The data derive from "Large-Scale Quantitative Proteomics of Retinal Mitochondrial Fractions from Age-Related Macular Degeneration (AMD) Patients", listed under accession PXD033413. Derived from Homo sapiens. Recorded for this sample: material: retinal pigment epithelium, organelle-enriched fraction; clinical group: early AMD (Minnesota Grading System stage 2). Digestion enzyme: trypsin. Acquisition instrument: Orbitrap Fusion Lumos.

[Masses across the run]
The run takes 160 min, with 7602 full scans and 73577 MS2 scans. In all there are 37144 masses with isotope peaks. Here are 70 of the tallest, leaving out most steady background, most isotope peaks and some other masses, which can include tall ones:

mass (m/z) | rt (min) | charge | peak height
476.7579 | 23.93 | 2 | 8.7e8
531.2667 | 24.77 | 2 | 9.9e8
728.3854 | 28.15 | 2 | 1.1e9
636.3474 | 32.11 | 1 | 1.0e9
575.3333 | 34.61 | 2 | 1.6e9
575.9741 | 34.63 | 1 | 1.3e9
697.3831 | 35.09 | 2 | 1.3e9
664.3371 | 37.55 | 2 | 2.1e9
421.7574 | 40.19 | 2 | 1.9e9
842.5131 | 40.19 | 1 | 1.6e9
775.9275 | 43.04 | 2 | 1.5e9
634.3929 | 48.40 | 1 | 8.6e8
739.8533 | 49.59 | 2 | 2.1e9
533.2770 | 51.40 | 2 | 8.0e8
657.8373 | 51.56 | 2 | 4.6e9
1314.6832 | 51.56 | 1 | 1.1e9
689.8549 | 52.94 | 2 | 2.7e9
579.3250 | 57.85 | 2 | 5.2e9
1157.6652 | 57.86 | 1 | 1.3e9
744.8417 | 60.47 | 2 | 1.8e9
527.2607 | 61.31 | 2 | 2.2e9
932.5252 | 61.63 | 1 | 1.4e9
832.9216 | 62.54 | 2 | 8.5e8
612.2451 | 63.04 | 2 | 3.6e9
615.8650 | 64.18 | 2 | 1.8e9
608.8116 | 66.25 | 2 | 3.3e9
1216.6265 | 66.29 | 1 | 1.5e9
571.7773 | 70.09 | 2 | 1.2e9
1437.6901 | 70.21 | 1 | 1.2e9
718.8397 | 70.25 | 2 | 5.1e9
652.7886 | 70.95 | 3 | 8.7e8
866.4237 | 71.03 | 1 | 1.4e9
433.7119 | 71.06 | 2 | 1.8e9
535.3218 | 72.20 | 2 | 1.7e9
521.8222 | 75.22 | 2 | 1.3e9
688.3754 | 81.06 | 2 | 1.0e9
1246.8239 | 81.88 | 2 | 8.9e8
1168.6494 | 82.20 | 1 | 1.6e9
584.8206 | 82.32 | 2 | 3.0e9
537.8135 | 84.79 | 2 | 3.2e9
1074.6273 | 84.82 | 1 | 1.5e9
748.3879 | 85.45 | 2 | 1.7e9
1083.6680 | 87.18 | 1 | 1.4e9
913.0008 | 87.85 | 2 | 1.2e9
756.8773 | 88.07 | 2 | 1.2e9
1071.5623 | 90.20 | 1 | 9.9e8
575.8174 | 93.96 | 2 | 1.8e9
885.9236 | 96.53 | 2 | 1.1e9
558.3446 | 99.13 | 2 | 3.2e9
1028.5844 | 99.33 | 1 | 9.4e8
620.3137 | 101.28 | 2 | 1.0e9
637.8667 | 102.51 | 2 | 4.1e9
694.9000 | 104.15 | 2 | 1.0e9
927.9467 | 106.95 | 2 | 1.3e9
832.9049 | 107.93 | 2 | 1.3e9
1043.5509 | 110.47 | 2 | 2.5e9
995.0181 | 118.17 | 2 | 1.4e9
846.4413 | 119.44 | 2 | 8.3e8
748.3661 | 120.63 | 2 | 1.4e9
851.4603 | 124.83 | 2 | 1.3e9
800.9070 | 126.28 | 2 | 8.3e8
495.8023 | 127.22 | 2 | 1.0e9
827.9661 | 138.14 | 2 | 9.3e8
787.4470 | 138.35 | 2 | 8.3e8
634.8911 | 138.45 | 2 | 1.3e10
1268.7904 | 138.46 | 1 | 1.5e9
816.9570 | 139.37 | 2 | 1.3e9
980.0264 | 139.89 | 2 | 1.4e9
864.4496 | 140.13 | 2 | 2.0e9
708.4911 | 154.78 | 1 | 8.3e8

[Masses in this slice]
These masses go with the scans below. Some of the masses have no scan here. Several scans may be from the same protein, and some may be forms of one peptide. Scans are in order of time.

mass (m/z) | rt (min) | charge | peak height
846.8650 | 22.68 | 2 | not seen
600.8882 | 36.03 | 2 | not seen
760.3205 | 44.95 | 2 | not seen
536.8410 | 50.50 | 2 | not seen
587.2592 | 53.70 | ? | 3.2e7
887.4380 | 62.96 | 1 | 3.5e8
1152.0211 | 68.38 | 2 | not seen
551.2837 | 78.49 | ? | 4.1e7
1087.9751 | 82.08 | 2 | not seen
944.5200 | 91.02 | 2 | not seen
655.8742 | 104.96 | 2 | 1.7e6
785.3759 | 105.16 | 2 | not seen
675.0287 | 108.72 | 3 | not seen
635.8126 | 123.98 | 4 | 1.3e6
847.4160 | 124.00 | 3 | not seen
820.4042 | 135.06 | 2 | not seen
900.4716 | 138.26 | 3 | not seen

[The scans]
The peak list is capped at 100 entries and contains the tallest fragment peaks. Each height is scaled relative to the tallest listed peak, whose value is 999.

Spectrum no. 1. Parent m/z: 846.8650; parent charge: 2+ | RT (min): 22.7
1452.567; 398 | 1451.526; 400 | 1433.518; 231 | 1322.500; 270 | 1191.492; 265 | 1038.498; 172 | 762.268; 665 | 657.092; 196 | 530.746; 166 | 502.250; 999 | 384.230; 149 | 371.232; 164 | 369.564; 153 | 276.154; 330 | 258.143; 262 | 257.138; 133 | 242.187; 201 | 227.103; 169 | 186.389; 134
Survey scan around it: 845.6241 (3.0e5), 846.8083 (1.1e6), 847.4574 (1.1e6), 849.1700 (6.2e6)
Peak assignments:
internal EP 227.103
b2 242.187
y2-H2O 258.143
y2 276.154
b3 371.232
y4 502.250
b10 1191.492
y11 1322.500
y12-H2O 1433.518
y12 1451.526
Possible sequences: {"LKEC(cam)EDASEEPEEK": "90%"}
Protein: Large neutral amino acids transporter small subunit 4 (SLC43A2, Q8N370)

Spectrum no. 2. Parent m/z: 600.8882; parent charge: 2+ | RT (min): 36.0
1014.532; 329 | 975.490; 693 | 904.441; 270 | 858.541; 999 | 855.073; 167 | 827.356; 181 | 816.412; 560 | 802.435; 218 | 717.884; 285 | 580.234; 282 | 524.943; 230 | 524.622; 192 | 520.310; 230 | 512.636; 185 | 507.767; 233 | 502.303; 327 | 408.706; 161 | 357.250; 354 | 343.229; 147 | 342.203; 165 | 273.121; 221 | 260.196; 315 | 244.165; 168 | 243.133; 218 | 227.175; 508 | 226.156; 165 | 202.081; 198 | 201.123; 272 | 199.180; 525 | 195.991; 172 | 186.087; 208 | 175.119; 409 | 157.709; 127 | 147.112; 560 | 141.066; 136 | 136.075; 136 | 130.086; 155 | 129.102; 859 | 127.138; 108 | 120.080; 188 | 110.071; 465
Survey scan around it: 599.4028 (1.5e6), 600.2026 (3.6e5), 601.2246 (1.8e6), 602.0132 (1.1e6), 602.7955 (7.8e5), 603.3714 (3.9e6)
Peak assignments:
y1-H2O 129.102
y1-NH3 130.086
immonium Y 136.075
y1 147.112
y2 260.196
b3 343.229
y3 357.250
y4-H2O 502.303
y4 520.310
y7 858.541
Possible sequences: {"KTIPIKYPLK": "99%"}
Protein: Isoleucine--tRNA ligase, cytoplasmic (IARS1, P41252)

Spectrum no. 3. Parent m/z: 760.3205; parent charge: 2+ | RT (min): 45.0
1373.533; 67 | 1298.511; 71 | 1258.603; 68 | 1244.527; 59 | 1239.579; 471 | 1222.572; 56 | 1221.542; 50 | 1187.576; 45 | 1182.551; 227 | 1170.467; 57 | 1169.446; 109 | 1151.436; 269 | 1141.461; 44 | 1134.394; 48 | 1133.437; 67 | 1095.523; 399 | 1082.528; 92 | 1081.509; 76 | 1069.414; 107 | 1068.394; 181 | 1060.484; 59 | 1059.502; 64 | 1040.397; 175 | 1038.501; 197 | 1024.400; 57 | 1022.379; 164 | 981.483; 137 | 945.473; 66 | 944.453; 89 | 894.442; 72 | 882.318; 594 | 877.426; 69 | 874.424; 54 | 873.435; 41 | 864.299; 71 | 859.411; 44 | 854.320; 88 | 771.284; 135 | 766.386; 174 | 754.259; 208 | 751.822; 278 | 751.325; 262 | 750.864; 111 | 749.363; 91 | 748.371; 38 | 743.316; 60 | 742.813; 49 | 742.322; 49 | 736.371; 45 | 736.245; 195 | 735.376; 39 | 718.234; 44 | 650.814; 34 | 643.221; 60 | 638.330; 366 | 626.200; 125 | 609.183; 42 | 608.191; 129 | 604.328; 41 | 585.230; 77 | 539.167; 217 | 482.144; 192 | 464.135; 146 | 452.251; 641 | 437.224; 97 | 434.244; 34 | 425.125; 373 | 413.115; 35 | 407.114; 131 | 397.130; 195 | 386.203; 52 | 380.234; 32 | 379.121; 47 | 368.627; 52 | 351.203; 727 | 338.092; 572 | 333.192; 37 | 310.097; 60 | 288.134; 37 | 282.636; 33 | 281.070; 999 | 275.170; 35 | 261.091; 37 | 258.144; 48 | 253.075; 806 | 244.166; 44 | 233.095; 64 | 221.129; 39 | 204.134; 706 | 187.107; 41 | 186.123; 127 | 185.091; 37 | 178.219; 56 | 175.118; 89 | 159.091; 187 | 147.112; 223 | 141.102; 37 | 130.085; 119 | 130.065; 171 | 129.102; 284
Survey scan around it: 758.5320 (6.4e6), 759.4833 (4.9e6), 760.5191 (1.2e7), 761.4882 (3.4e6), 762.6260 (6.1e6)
Peak assignments:
y1-H2O 129.102
y1-NH3 130.085
y1 147.112
immonium W 159.091
y2-H2O 186.123
y2-NH3 187.107
y2 204.134
a2 253.075
b2 281.070
internal WT 288.134
a3 310.097
y3-H2O 333.192
b3 338.092
y3 351.203
b8-H2O++ 368.627
a4 397.130
b4-H2O 407.114
b4 425.125
y4-H2O 434.244
y4 452.251
b5-H2O 464.135
b5 482.144
b6 539.167
b11++ 585.230
b7-H2O 608.191
b7 626.200
y5 638.330
b8-H2O 736.245
y6-H2O 748.371
y6-NH3 749.363
parent-H2O++ 751.325
parent-H2O++ 13C 751.822
b8 754.259
y6 766.386
a9 854.320
b9-H2O 864.299
y7-NH3 877.426
b9 882.318
y7 894.442
y8 981.483
y9 1038.501
a10 1040.397
b10 1068.394
y10 1095.523
b11-H2O 1151.436
b11 1169.446
y11 1182.551
y12 1239.579
b12-H2O 1298.511
b13 1373.533
Possible sequences: {"C(pyrocam)HGSGGSQQWTFGK": "75%"}
Protein: Polypeptide N-acetylgalactosaminyltransferase 11 (GALNT11, Q8NCW6), if the peptide is right

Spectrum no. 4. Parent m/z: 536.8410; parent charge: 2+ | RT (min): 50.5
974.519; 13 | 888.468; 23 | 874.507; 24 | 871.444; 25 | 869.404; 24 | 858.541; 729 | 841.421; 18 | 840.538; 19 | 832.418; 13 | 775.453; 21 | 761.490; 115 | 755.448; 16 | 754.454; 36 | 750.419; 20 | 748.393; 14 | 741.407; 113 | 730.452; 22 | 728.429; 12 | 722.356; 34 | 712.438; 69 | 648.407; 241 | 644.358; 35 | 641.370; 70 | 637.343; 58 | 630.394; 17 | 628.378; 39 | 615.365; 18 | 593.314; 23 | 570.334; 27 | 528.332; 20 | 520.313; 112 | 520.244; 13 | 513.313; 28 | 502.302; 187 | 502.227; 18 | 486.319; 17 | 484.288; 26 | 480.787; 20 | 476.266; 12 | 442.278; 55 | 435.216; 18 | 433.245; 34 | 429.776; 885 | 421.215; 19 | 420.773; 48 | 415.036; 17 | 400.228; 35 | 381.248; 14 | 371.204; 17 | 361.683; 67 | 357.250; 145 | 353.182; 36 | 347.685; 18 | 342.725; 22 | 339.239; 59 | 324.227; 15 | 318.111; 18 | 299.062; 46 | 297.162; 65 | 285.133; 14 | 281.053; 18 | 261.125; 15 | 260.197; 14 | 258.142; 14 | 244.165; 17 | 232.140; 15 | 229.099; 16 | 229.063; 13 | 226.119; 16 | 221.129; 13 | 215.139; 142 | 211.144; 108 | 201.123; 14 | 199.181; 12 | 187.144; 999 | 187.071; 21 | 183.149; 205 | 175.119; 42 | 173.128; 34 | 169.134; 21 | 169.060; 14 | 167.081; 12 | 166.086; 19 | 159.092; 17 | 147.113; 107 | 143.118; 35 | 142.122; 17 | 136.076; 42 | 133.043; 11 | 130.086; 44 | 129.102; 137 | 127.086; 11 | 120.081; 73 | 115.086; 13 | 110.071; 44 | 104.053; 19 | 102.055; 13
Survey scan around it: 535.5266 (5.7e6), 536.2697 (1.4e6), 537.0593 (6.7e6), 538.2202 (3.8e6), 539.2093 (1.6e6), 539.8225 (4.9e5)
Against scan 2, this peptide measures about 128.09 Da lighter. Shared peaks include scan 2's y1, y2, y3, y4 and y7. Shifted by that mass: scan 2's b3 to 215.139 (b2 here).
Peak assignments:
y1-H2O 129.102
y1-NH3 130.086
immonium Y 136.076
y1 147.113
internal IP-CO 183.149
a2 187.144
internal IP 211.144
b2 215.139
y2 260.197
internal YP 261.125
internal IPI 324.227
y3-H2O 339.239
y3 357.250
y6++ 381.248
y7++ 429.776
y8++ 486.319
y4-H2O 502.302
y4 520.313
parent-NH3++ 528.332
y5 648.407
internal PIKYPL 712.438
y6 761.490
y7 858.541
Possible sequences: {"TIPIKYPLK": "99%"}
Protein: Isoleucine--tRNA ligase, cytoplasmic (IARS1, P41252)

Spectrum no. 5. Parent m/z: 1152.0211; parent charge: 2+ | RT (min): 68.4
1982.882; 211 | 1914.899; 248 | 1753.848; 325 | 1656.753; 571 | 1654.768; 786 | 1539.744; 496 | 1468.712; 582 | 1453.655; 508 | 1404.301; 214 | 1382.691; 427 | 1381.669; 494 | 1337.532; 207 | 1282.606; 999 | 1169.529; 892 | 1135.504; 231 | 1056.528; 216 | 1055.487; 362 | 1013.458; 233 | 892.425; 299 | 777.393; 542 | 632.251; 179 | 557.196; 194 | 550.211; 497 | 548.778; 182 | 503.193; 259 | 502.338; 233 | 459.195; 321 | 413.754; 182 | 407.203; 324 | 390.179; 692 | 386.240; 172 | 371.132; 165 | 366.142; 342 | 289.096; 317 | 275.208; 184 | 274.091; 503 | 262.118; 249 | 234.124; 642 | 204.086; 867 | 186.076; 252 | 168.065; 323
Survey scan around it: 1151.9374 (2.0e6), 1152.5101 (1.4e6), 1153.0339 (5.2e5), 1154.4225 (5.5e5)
Peak assignments:
a2 234.124
b2 262.118
y2 275.208
internal QC(cam) 289.096
y3-NH3 386.240
b3 390.179
y4 502.338
internal QC(cam)VD 503.193
b4 550.211
b5-NH3 632.251
y6 777.393
y7 892.425
y8 1055.487
y9 1169.529
y10 1282.606
y11 1381.669
y12 1468.712
y13 1539.744
y14 1654.768
y15 1753.848
Possible sequences: {"NFQC(cam)VDASVLNYDC(cam)DVQKK": "99%"}
Protein: Disintegrin and metalloproteinase domain-containing protein 9 (ADAM9, Q13443)

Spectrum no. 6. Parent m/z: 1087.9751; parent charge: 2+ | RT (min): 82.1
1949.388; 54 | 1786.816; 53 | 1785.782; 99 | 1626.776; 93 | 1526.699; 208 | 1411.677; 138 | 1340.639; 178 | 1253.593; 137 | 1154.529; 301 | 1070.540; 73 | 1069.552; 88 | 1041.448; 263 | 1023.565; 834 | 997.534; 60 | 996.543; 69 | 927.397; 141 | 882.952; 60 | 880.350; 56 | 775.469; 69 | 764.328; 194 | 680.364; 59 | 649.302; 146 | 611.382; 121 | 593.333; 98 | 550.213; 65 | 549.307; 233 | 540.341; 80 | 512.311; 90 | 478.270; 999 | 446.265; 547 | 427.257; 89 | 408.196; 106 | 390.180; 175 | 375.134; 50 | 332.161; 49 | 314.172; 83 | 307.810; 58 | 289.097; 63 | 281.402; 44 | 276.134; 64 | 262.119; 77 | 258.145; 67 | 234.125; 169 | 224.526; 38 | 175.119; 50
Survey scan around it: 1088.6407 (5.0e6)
Compared with scan 5, this peptide measures about 128.09 Da lighter. Shared peaks include that scan's b2, b3 and b4. Moved by the same mass: scan 5's y6 to 649.302 (y5 here), y7 to 764.328 (y6 here), y8 to 927.397 (y7 here), y9 to 1041.448 (y8 here), y10 to 1154.529 (y9 here).
Peak assignments:
a2 234.125
y2-NH3 258.145
b2 262.119
internal C(cam)VD 375.134
b3 390.180
b4 550.213
y5 649.302
y6 764.328
y7 927.397
y8 1041.448
y9 1154.529
y10 1253.593
y11 1340.639
y12 1411.677
y13 1526.699
y15 1785.782
Possible sequences: {"NFQC(cam)VDASVLNYDC(cam)DVQK": "99%"}
Protein: Disintegrin and metalloproteinase domain-containing protein 9 (ADAM9, Q13443)

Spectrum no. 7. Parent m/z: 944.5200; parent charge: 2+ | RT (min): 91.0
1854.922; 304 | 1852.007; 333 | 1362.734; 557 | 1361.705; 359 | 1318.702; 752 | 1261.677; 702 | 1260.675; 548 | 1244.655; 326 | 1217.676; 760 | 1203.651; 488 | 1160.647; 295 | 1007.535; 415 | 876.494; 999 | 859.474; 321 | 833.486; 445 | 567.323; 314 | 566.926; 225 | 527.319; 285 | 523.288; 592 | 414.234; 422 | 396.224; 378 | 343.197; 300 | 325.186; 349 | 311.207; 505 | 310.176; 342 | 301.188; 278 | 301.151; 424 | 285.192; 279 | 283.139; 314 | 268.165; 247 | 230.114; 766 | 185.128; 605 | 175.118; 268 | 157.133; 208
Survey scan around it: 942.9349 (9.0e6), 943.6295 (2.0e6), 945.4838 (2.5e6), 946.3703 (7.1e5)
Peak assignments:
a2 157.133
b2 185.128
internal TQ 230.114
b3-H2O 268.165
internal ATQ-H2O 283.139
internal ATQ 301.151
y2 310.176
internal TQL-H2O 325.186
internal TQL 343.197
b4-H2O 396.224
b4 414.234
y4 523.288
b5 527.319
internal PVR(cit)NV 567.323
y7-NH3 859.474
y7 876.494
y8 1007.535
y10 1203.651
y11 1260.675
y11 13C 1261.677
y12 1361.705
Possible sequences: {"LATQLTGPVMPVR(cit)NVYK": "85%"}
Protein: Large ribosomal subunit protein eL13 (RPL13, P26373)

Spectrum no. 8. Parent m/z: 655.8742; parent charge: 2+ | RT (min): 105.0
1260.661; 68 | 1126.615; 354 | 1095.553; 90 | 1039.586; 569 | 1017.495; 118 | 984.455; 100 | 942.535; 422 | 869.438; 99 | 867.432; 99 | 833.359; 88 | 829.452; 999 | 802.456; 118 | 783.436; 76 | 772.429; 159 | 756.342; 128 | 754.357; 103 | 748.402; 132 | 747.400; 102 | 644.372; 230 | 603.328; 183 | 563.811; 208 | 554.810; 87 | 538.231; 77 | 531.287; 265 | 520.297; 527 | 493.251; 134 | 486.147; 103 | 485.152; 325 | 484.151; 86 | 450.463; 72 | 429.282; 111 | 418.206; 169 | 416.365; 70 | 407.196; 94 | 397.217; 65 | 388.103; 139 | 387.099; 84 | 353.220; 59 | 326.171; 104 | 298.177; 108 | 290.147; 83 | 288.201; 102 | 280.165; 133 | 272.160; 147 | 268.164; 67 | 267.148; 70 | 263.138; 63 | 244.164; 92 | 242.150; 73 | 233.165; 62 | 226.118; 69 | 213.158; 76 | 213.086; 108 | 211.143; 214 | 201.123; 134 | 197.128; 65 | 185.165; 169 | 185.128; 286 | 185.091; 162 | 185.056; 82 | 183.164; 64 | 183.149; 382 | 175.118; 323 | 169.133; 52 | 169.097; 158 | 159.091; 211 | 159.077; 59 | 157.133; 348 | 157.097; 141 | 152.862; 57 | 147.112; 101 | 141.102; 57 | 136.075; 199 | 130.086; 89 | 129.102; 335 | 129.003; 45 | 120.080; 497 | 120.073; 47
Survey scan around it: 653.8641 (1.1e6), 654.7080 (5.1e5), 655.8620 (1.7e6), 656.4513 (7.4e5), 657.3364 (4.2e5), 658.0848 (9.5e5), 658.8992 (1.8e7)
Peak assignments:
internal SP-CO 157.097
a2 157.133
y1 175.118
internal PL-CO 183.149
internal SP 185.091
b2 185.128
internal LS 201.123
internal PL 211.143
internal QL 242.150
a3 244.164
internal PLG 268.164
b3 272.160
internal LSP-H2O 280.165
y2 290.147
internal LSP 298.177
y3 418.206
y9++ 520.297
y4 531.287
y10-H2O++ 554.810
y10++ 563.811
y5 644.372
y6 772.429
y7 829.452
y8 942.535
y9 1039.586
y10 1126.615
Possible sequences: {"ALSPLGQLLQDR": "99%"}
Protein: Monocarboxylate transporter 4 (SLC16A3, O15427)

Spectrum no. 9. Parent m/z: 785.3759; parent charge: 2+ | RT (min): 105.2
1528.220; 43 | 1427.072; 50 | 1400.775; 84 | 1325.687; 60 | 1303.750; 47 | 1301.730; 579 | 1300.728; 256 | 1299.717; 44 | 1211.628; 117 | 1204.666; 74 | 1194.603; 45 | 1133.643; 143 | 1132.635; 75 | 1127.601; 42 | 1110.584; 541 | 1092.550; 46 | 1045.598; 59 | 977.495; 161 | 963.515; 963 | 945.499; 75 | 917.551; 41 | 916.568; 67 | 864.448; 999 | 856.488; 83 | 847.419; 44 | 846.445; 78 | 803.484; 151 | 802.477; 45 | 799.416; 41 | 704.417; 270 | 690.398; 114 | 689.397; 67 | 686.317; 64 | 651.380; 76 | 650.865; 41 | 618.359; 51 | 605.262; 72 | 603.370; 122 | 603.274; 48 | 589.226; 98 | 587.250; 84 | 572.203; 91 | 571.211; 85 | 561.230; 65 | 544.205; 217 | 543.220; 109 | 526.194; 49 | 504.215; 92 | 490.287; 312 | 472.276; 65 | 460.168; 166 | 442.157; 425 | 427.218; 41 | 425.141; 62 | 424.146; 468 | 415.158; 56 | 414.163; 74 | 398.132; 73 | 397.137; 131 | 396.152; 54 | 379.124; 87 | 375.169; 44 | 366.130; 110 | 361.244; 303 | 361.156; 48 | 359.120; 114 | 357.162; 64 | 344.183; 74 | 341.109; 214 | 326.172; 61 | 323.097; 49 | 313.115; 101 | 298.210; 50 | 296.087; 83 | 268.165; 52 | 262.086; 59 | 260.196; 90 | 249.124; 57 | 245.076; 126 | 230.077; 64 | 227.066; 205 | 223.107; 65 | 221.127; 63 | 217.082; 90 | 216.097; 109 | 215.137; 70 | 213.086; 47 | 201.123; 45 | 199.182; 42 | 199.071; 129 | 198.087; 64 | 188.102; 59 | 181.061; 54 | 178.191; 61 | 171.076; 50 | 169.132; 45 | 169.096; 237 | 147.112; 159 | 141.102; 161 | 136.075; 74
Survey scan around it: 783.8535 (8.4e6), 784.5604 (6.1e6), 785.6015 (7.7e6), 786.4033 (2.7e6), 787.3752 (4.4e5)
Peak assignments:
y1 147.112
internal NT-CO 188.102
internal NT-H2O 198.087
internal TL 215.137
internal NT 216.097
a2 217.082
internal TF-CO 221.127
b2-H2O 227.066
internal DN 230.077
b2 245.076
internal TF 249.124
y2 260.196
internal C(cam)T 262.086
internal TLE-H2O 326.172
b3-H2O 341.109
internal TLE 344.183
b3 359.120
internal VC(cam)T 361.156
y3 361.244
internal C(cam)TL 375.169
b4-H2O 442.157
b4 460.168
y4-H2O 472.276
y4 490.287
internal C(cam)TLE 504.215
b5-H2O 589.226
y5 603.370
y6 704.417
y7-H2O 846.445
y7-NH3 847.419
y7 864.448
y8-H2O 945.499
y8 963.515
y9 1110.584
y10-NH3 1194.603
y10 1211.628
Possible sequences: {"EDNTFVC(cam)TLETLK": "99%"}
Protein: BTB/POZ domain-containing protein KCTD4 (KCTD4, Q8WVF5)
Likely interfering peptide: APVPASELLASGVLSR, 2+, precursor 783.94. Ions: b2 169.096, b3 268.165, y6 618.359, y7 689.397, y8 802.477, y13 1299.717

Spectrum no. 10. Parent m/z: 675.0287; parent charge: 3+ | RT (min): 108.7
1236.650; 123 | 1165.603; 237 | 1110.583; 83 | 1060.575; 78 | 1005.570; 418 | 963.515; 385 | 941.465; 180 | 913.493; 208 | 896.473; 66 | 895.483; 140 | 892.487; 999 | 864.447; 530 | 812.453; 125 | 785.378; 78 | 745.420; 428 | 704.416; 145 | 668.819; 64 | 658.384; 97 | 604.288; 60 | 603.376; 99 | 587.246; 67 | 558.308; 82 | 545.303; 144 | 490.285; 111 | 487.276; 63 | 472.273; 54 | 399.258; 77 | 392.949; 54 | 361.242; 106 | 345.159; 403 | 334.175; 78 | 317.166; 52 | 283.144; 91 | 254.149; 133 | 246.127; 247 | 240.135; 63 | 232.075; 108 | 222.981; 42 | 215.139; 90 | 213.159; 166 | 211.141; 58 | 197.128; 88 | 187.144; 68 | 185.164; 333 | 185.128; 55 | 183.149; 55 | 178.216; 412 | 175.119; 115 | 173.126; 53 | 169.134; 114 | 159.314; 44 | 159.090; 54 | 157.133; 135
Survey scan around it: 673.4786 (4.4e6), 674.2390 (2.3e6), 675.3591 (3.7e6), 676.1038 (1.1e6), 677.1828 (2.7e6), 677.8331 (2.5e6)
Against scan 9, this peptide measures about 453.33 Da heavier. Recurring here: that scan's y3, y4, y5, y6, y7, y8 and y9. Moved by the same mass: that scan's b3 to 812.453 (b7 here), b4 to 913.493 (b8 here).
Peak assignments:
a2 185.164
b2 213.159
y3 361.242
y4-H2O 472.273
y4 490.285
y5 603.376
y6 704.416
y13++ 785.378
b7 812.453
y7 864.447
b8-H2O 895.483
b8-NH3 896.473
b8 913.493
y8 963.515
b9 1060.575
y9 1110.583
Possible sequences: {"LVLKEDNTFVC(cam)TLETLK": "99%"}
Protein: BTB/POZ domain-containing protein KCTD4 (KCTD4, Q8WVF5)

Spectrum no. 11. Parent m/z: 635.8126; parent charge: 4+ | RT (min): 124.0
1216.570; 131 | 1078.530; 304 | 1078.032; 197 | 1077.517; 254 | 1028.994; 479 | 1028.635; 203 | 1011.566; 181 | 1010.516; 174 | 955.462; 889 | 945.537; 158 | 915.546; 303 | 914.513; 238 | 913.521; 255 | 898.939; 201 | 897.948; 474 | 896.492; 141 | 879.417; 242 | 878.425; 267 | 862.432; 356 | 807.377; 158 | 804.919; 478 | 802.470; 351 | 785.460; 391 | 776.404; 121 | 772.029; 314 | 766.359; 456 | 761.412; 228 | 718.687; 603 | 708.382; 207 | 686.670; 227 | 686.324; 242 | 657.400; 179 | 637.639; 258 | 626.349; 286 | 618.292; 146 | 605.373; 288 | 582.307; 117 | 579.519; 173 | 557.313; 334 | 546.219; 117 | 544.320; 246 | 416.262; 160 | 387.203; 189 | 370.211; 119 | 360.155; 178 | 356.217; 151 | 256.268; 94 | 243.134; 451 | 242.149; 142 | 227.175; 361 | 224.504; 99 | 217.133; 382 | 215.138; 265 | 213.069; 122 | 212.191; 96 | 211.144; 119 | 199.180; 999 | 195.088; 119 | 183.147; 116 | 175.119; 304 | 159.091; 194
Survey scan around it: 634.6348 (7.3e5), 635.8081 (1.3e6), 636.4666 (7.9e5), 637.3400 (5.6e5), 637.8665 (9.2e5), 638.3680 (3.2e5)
Peak assignments:
y1 175.119
internal GH 195.088
a2 199.180
b2 227.175
internal PFD 360.155
b3 387.203
internal PFDAD 546.219
y5 605.373
y10++ 626.349
y17+++ 686.324
y18+++ 718.687
b13-H2O++ 766.359
y19+++ 772.029
y12++ 776.404
y13++ 804.919
y14++ 862.432
y15++ 897.948
y16++ 955.462
y17++ 1028.994
y18++ 1077.517
Possible sequences: {"ILC(cam)PFDADGHYFIDRDGLLFR": "99%"}
Protein: BTB/POZ domain-containing protein KCTD4 (KCTD4, Q8WVF5)

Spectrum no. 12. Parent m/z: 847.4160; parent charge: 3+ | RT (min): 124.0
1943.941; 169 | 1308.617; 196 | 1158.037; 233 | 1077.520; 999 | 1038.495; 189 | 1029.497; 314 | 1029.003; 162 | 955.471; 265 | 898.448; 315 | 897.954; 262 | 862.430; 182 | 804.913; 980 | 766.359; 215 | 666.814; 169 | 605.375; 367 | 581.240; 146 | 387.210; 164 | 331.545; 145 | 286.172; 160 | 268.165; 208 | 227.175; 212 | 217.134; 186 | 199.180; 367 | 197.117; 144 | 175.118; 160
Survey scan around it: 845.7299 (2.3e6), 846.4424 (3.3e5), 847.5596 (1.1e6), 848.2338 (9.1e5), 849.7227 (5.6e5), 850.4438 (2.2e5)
Same neutral mass as scan 11, in a different charge state and at about the same time. Recurring here: that scan's y1, y5, y13++, y14++, y15++, y16++, y17++ and y18++.
Peak assignments:
y1 175.118
a2 199.180
b2 227.175
b3 387.210
y5 605.375
b13-H2O++ 766.359
y13++ 804.913
y14++ 862.430
y15++ 897.954
y15++ 13C 898.448
y16++ 955.471
y17++ 1029.003
y17++ 13C 1029.497
y18++ 1077.520
Possible sequences: {"ILC(cam)PFDADGHYFIDRDGLLFR": "90%"}
Protein: BTB/POZ domain-containing protein KCTD4 (KCTD4, Q8WVF5)

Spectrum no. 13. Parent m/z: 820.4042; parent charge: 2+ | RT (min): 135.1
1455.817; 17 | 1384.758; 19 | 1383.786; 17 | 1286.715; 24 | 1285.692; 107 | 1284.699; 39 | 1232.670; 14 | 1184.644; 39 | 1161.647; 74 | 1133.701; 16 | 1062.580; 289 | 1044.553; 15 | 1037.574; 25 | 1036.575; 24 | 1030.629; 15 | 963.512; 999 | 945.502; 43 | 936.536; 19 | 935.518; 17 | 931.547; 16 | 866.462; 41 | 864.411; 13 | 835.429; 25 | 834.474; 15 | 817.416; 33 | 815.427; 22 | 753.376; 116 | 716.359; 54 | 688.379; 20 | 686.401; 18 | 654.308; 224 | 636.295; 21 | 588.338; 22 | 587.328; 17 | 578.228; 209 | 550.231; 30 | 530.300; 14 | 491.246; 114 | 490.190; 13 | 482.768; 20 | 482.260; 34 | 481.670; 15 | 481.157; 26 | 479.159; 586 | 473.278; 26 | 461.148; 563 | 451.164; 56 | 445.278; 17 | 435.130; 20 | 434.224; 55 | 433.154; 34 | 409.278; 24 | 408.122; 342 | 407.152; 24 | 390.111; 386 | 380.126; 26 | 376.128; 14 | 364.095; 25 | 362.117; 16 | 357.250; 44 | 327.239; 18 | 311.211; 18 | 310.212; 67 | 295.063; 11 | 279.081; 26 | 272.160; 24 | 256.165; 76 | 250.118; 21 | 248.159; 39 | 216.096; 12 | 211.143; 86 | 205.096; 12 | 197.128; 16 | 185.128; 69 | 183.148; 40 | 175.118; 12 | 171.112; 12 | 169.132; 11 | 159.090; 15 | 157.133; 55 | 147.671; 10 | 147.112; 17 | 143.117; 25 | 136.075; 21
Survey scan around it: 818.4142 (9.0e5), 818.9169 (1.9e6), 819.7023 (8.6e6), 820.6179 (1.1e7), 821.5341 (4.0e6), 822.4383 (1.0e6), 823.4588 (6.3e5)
Peak assignments:
immonium Y 136.075
internal AV-CO 143.117
y1 147.112
internal VP-CO 169.132
internal AV 171.112
internal PL-CO 183.148
internal VP 197.128
internal PL 211.143
y2 248.159
internal TAV 272.160
a2 279.081
internal VPL 310.212
a3 380.126
b3-H2O 390.111
b3 408.122
internal VVPL 409.278
y4 434.224
a4 451.164
b4-H2O 461.148
internal PLVY 473.278
b4 479.159
y9++ 482.260
y5 491.246
internal PLVYG 530.300
a5 550.231
b5 578.228
y6-H2O 636.295
y6 654.308
y7 753.376
y8 866.462
y9-H2O 945.502
y9 963.512
y10 1062.580
y11 1161.647
Possible sequences: {"C(pyrocam)YTAVVPLVYGGETK": "70%"}
Protein: Immunoglobulin J chain (JCHAIN, P01591), if the peptide is right

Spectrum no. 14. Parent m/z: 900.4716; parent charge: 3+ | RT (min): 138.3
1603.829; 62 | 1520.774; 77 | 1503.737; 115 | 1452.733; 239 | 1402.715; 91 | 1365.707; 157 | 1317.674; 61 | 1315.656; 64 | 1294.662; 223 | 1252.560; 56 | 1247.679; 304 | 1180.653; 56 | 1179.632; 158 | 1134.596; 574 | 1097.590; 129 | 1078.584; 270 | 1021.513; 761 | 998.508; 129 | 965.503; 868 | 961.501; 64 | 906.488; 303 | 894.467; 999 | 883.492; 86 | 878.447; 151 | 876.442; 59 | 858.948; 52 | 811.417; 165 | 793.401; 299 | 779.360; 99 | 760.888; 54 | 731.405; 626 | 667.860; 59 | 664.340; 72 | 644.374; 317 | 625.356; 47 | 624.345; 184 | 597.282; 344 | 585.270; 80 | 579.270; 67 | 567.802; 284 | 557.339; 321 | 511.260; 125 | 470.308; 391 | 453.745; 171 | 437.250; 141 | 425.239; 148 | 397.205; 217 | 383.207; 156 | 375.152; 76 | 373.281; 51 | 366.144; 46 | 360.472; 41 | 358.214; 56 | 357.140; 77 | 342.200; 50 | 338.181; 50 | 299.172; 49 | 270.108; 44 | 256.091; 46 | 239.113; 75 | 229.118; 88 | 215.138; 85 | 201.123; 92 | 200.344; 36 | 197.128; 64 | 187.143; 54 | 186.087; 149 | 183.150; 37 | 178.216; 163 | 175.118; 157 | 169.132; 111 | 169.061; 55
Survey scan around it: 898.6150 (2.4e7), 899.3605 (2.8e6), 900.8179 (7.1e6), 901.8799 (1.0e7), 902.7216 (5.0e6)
Peak assignments:
internal PV-CO 169.132
y1 175.118
internal TL-CO 187.143
internal PV 197.128
internal TV 201.123
internal TL 215.138
internal ID 229.118
b2 239.113
b3 338.181
internal IDI 342.200
internal SADT 375.152
b7++ 397.205
internal PVID 425.239
b4 437.250
b8++ 453.745
y4 470.308
b9++ 511.260
y5 557.339
b10++ 567.802
b5-H2O 579.270
b5 597.282
b11++ 624.345
y6 644.374
b12++ 667.860
y7 731.405
b14++ 760.888
b7 793.401
b15++ 811.417
b16-H2O++ 858.948
y8 894.467
b8 906.488
y9 965.503
b9 1021.513
y10 1078.584
b10 1134.596
y11 1179.632
b11 1247.679
y12 1294.662
y13 1365.707
y14 1452.733
b14 1520.774
b15-H2O 1603.829
Possible sequences: {"HTVVC(cam)PVIDIISADTLAYSSSPVVR": "99%"}
Protein: Polypeptide N-acetylgalactosaminyltransferase 11 (GALNT11, Q8NCW6)

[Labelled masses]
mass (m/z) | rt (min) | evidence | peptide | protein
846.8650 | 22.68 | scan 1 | LKEC(cam)EDASEEPEEK | SLC43A2
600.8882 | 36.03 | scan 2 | KTIPIKYPLK | IARS1
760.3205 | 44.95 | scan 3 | C(pyrocam)HGSGGSQQWTFGK (uncertain) | GALNT11, if the peptide is right
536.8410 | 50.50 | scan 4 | TIPIKYPLK | IARS1
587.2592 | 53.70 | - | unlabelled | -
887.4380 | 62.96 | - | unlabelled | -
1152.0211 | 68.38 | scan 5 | NFQC(cam)VDASVLNYDC(cam)DVQKK | ADAM9
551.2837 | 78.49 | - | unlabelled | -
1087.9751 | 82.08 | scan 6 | NFQC(cam)VDASVLNYDC(cam)DVQK | ADAM9
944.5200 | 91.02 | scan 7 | LATQLTGPVMPVR(cit)NVYK | RPL13
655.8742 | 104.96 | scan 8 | ALSPLGQLLQDR | SLC16A3
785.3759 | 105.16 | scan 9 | EDNTFVC(cam)TLETLK | KCTD4
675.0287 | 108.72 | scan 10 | LVLKEDNTFVC(cam)TLETLK | KCTD4
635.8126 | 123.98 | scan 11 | ILC(cam)PFDADGHYFIDRDGLLFR | KCTD4
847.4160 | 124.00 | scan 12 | ILC(cam)PFDADGHYFIDRDGLLFR | KCTD4
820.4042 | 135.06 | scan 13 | C(pyrocam)YTAVVPLVYGGETK (uncertain) | JCHAIN, if the peptide is right
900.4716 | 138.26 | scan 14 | HTVVC(cam)PVIDIISADTLAYSSSPVVR | GALNT11

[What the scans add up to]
- Scans 2 and 4: 2 peptides of Isoleucine--tRNA ligase, cytoplasmic (IARS1, P41252). These scans cover residues 839-848 of its 1262 residues.
- Scans 5 and 6: 2 peptides of Disintegrin and metalloproteinase domain-containing protein 9 (ADAM9, Q13443). These scans cover residues 631-649 of its 819 residues.
- Scans 9, 10, 11 and 12: 3 peptides of BTB/POZ domain-containing protein KCTD4 (KCTD4, Q8WVF5). These scans cover residues 67-87 and 208-224 of its 259 residues.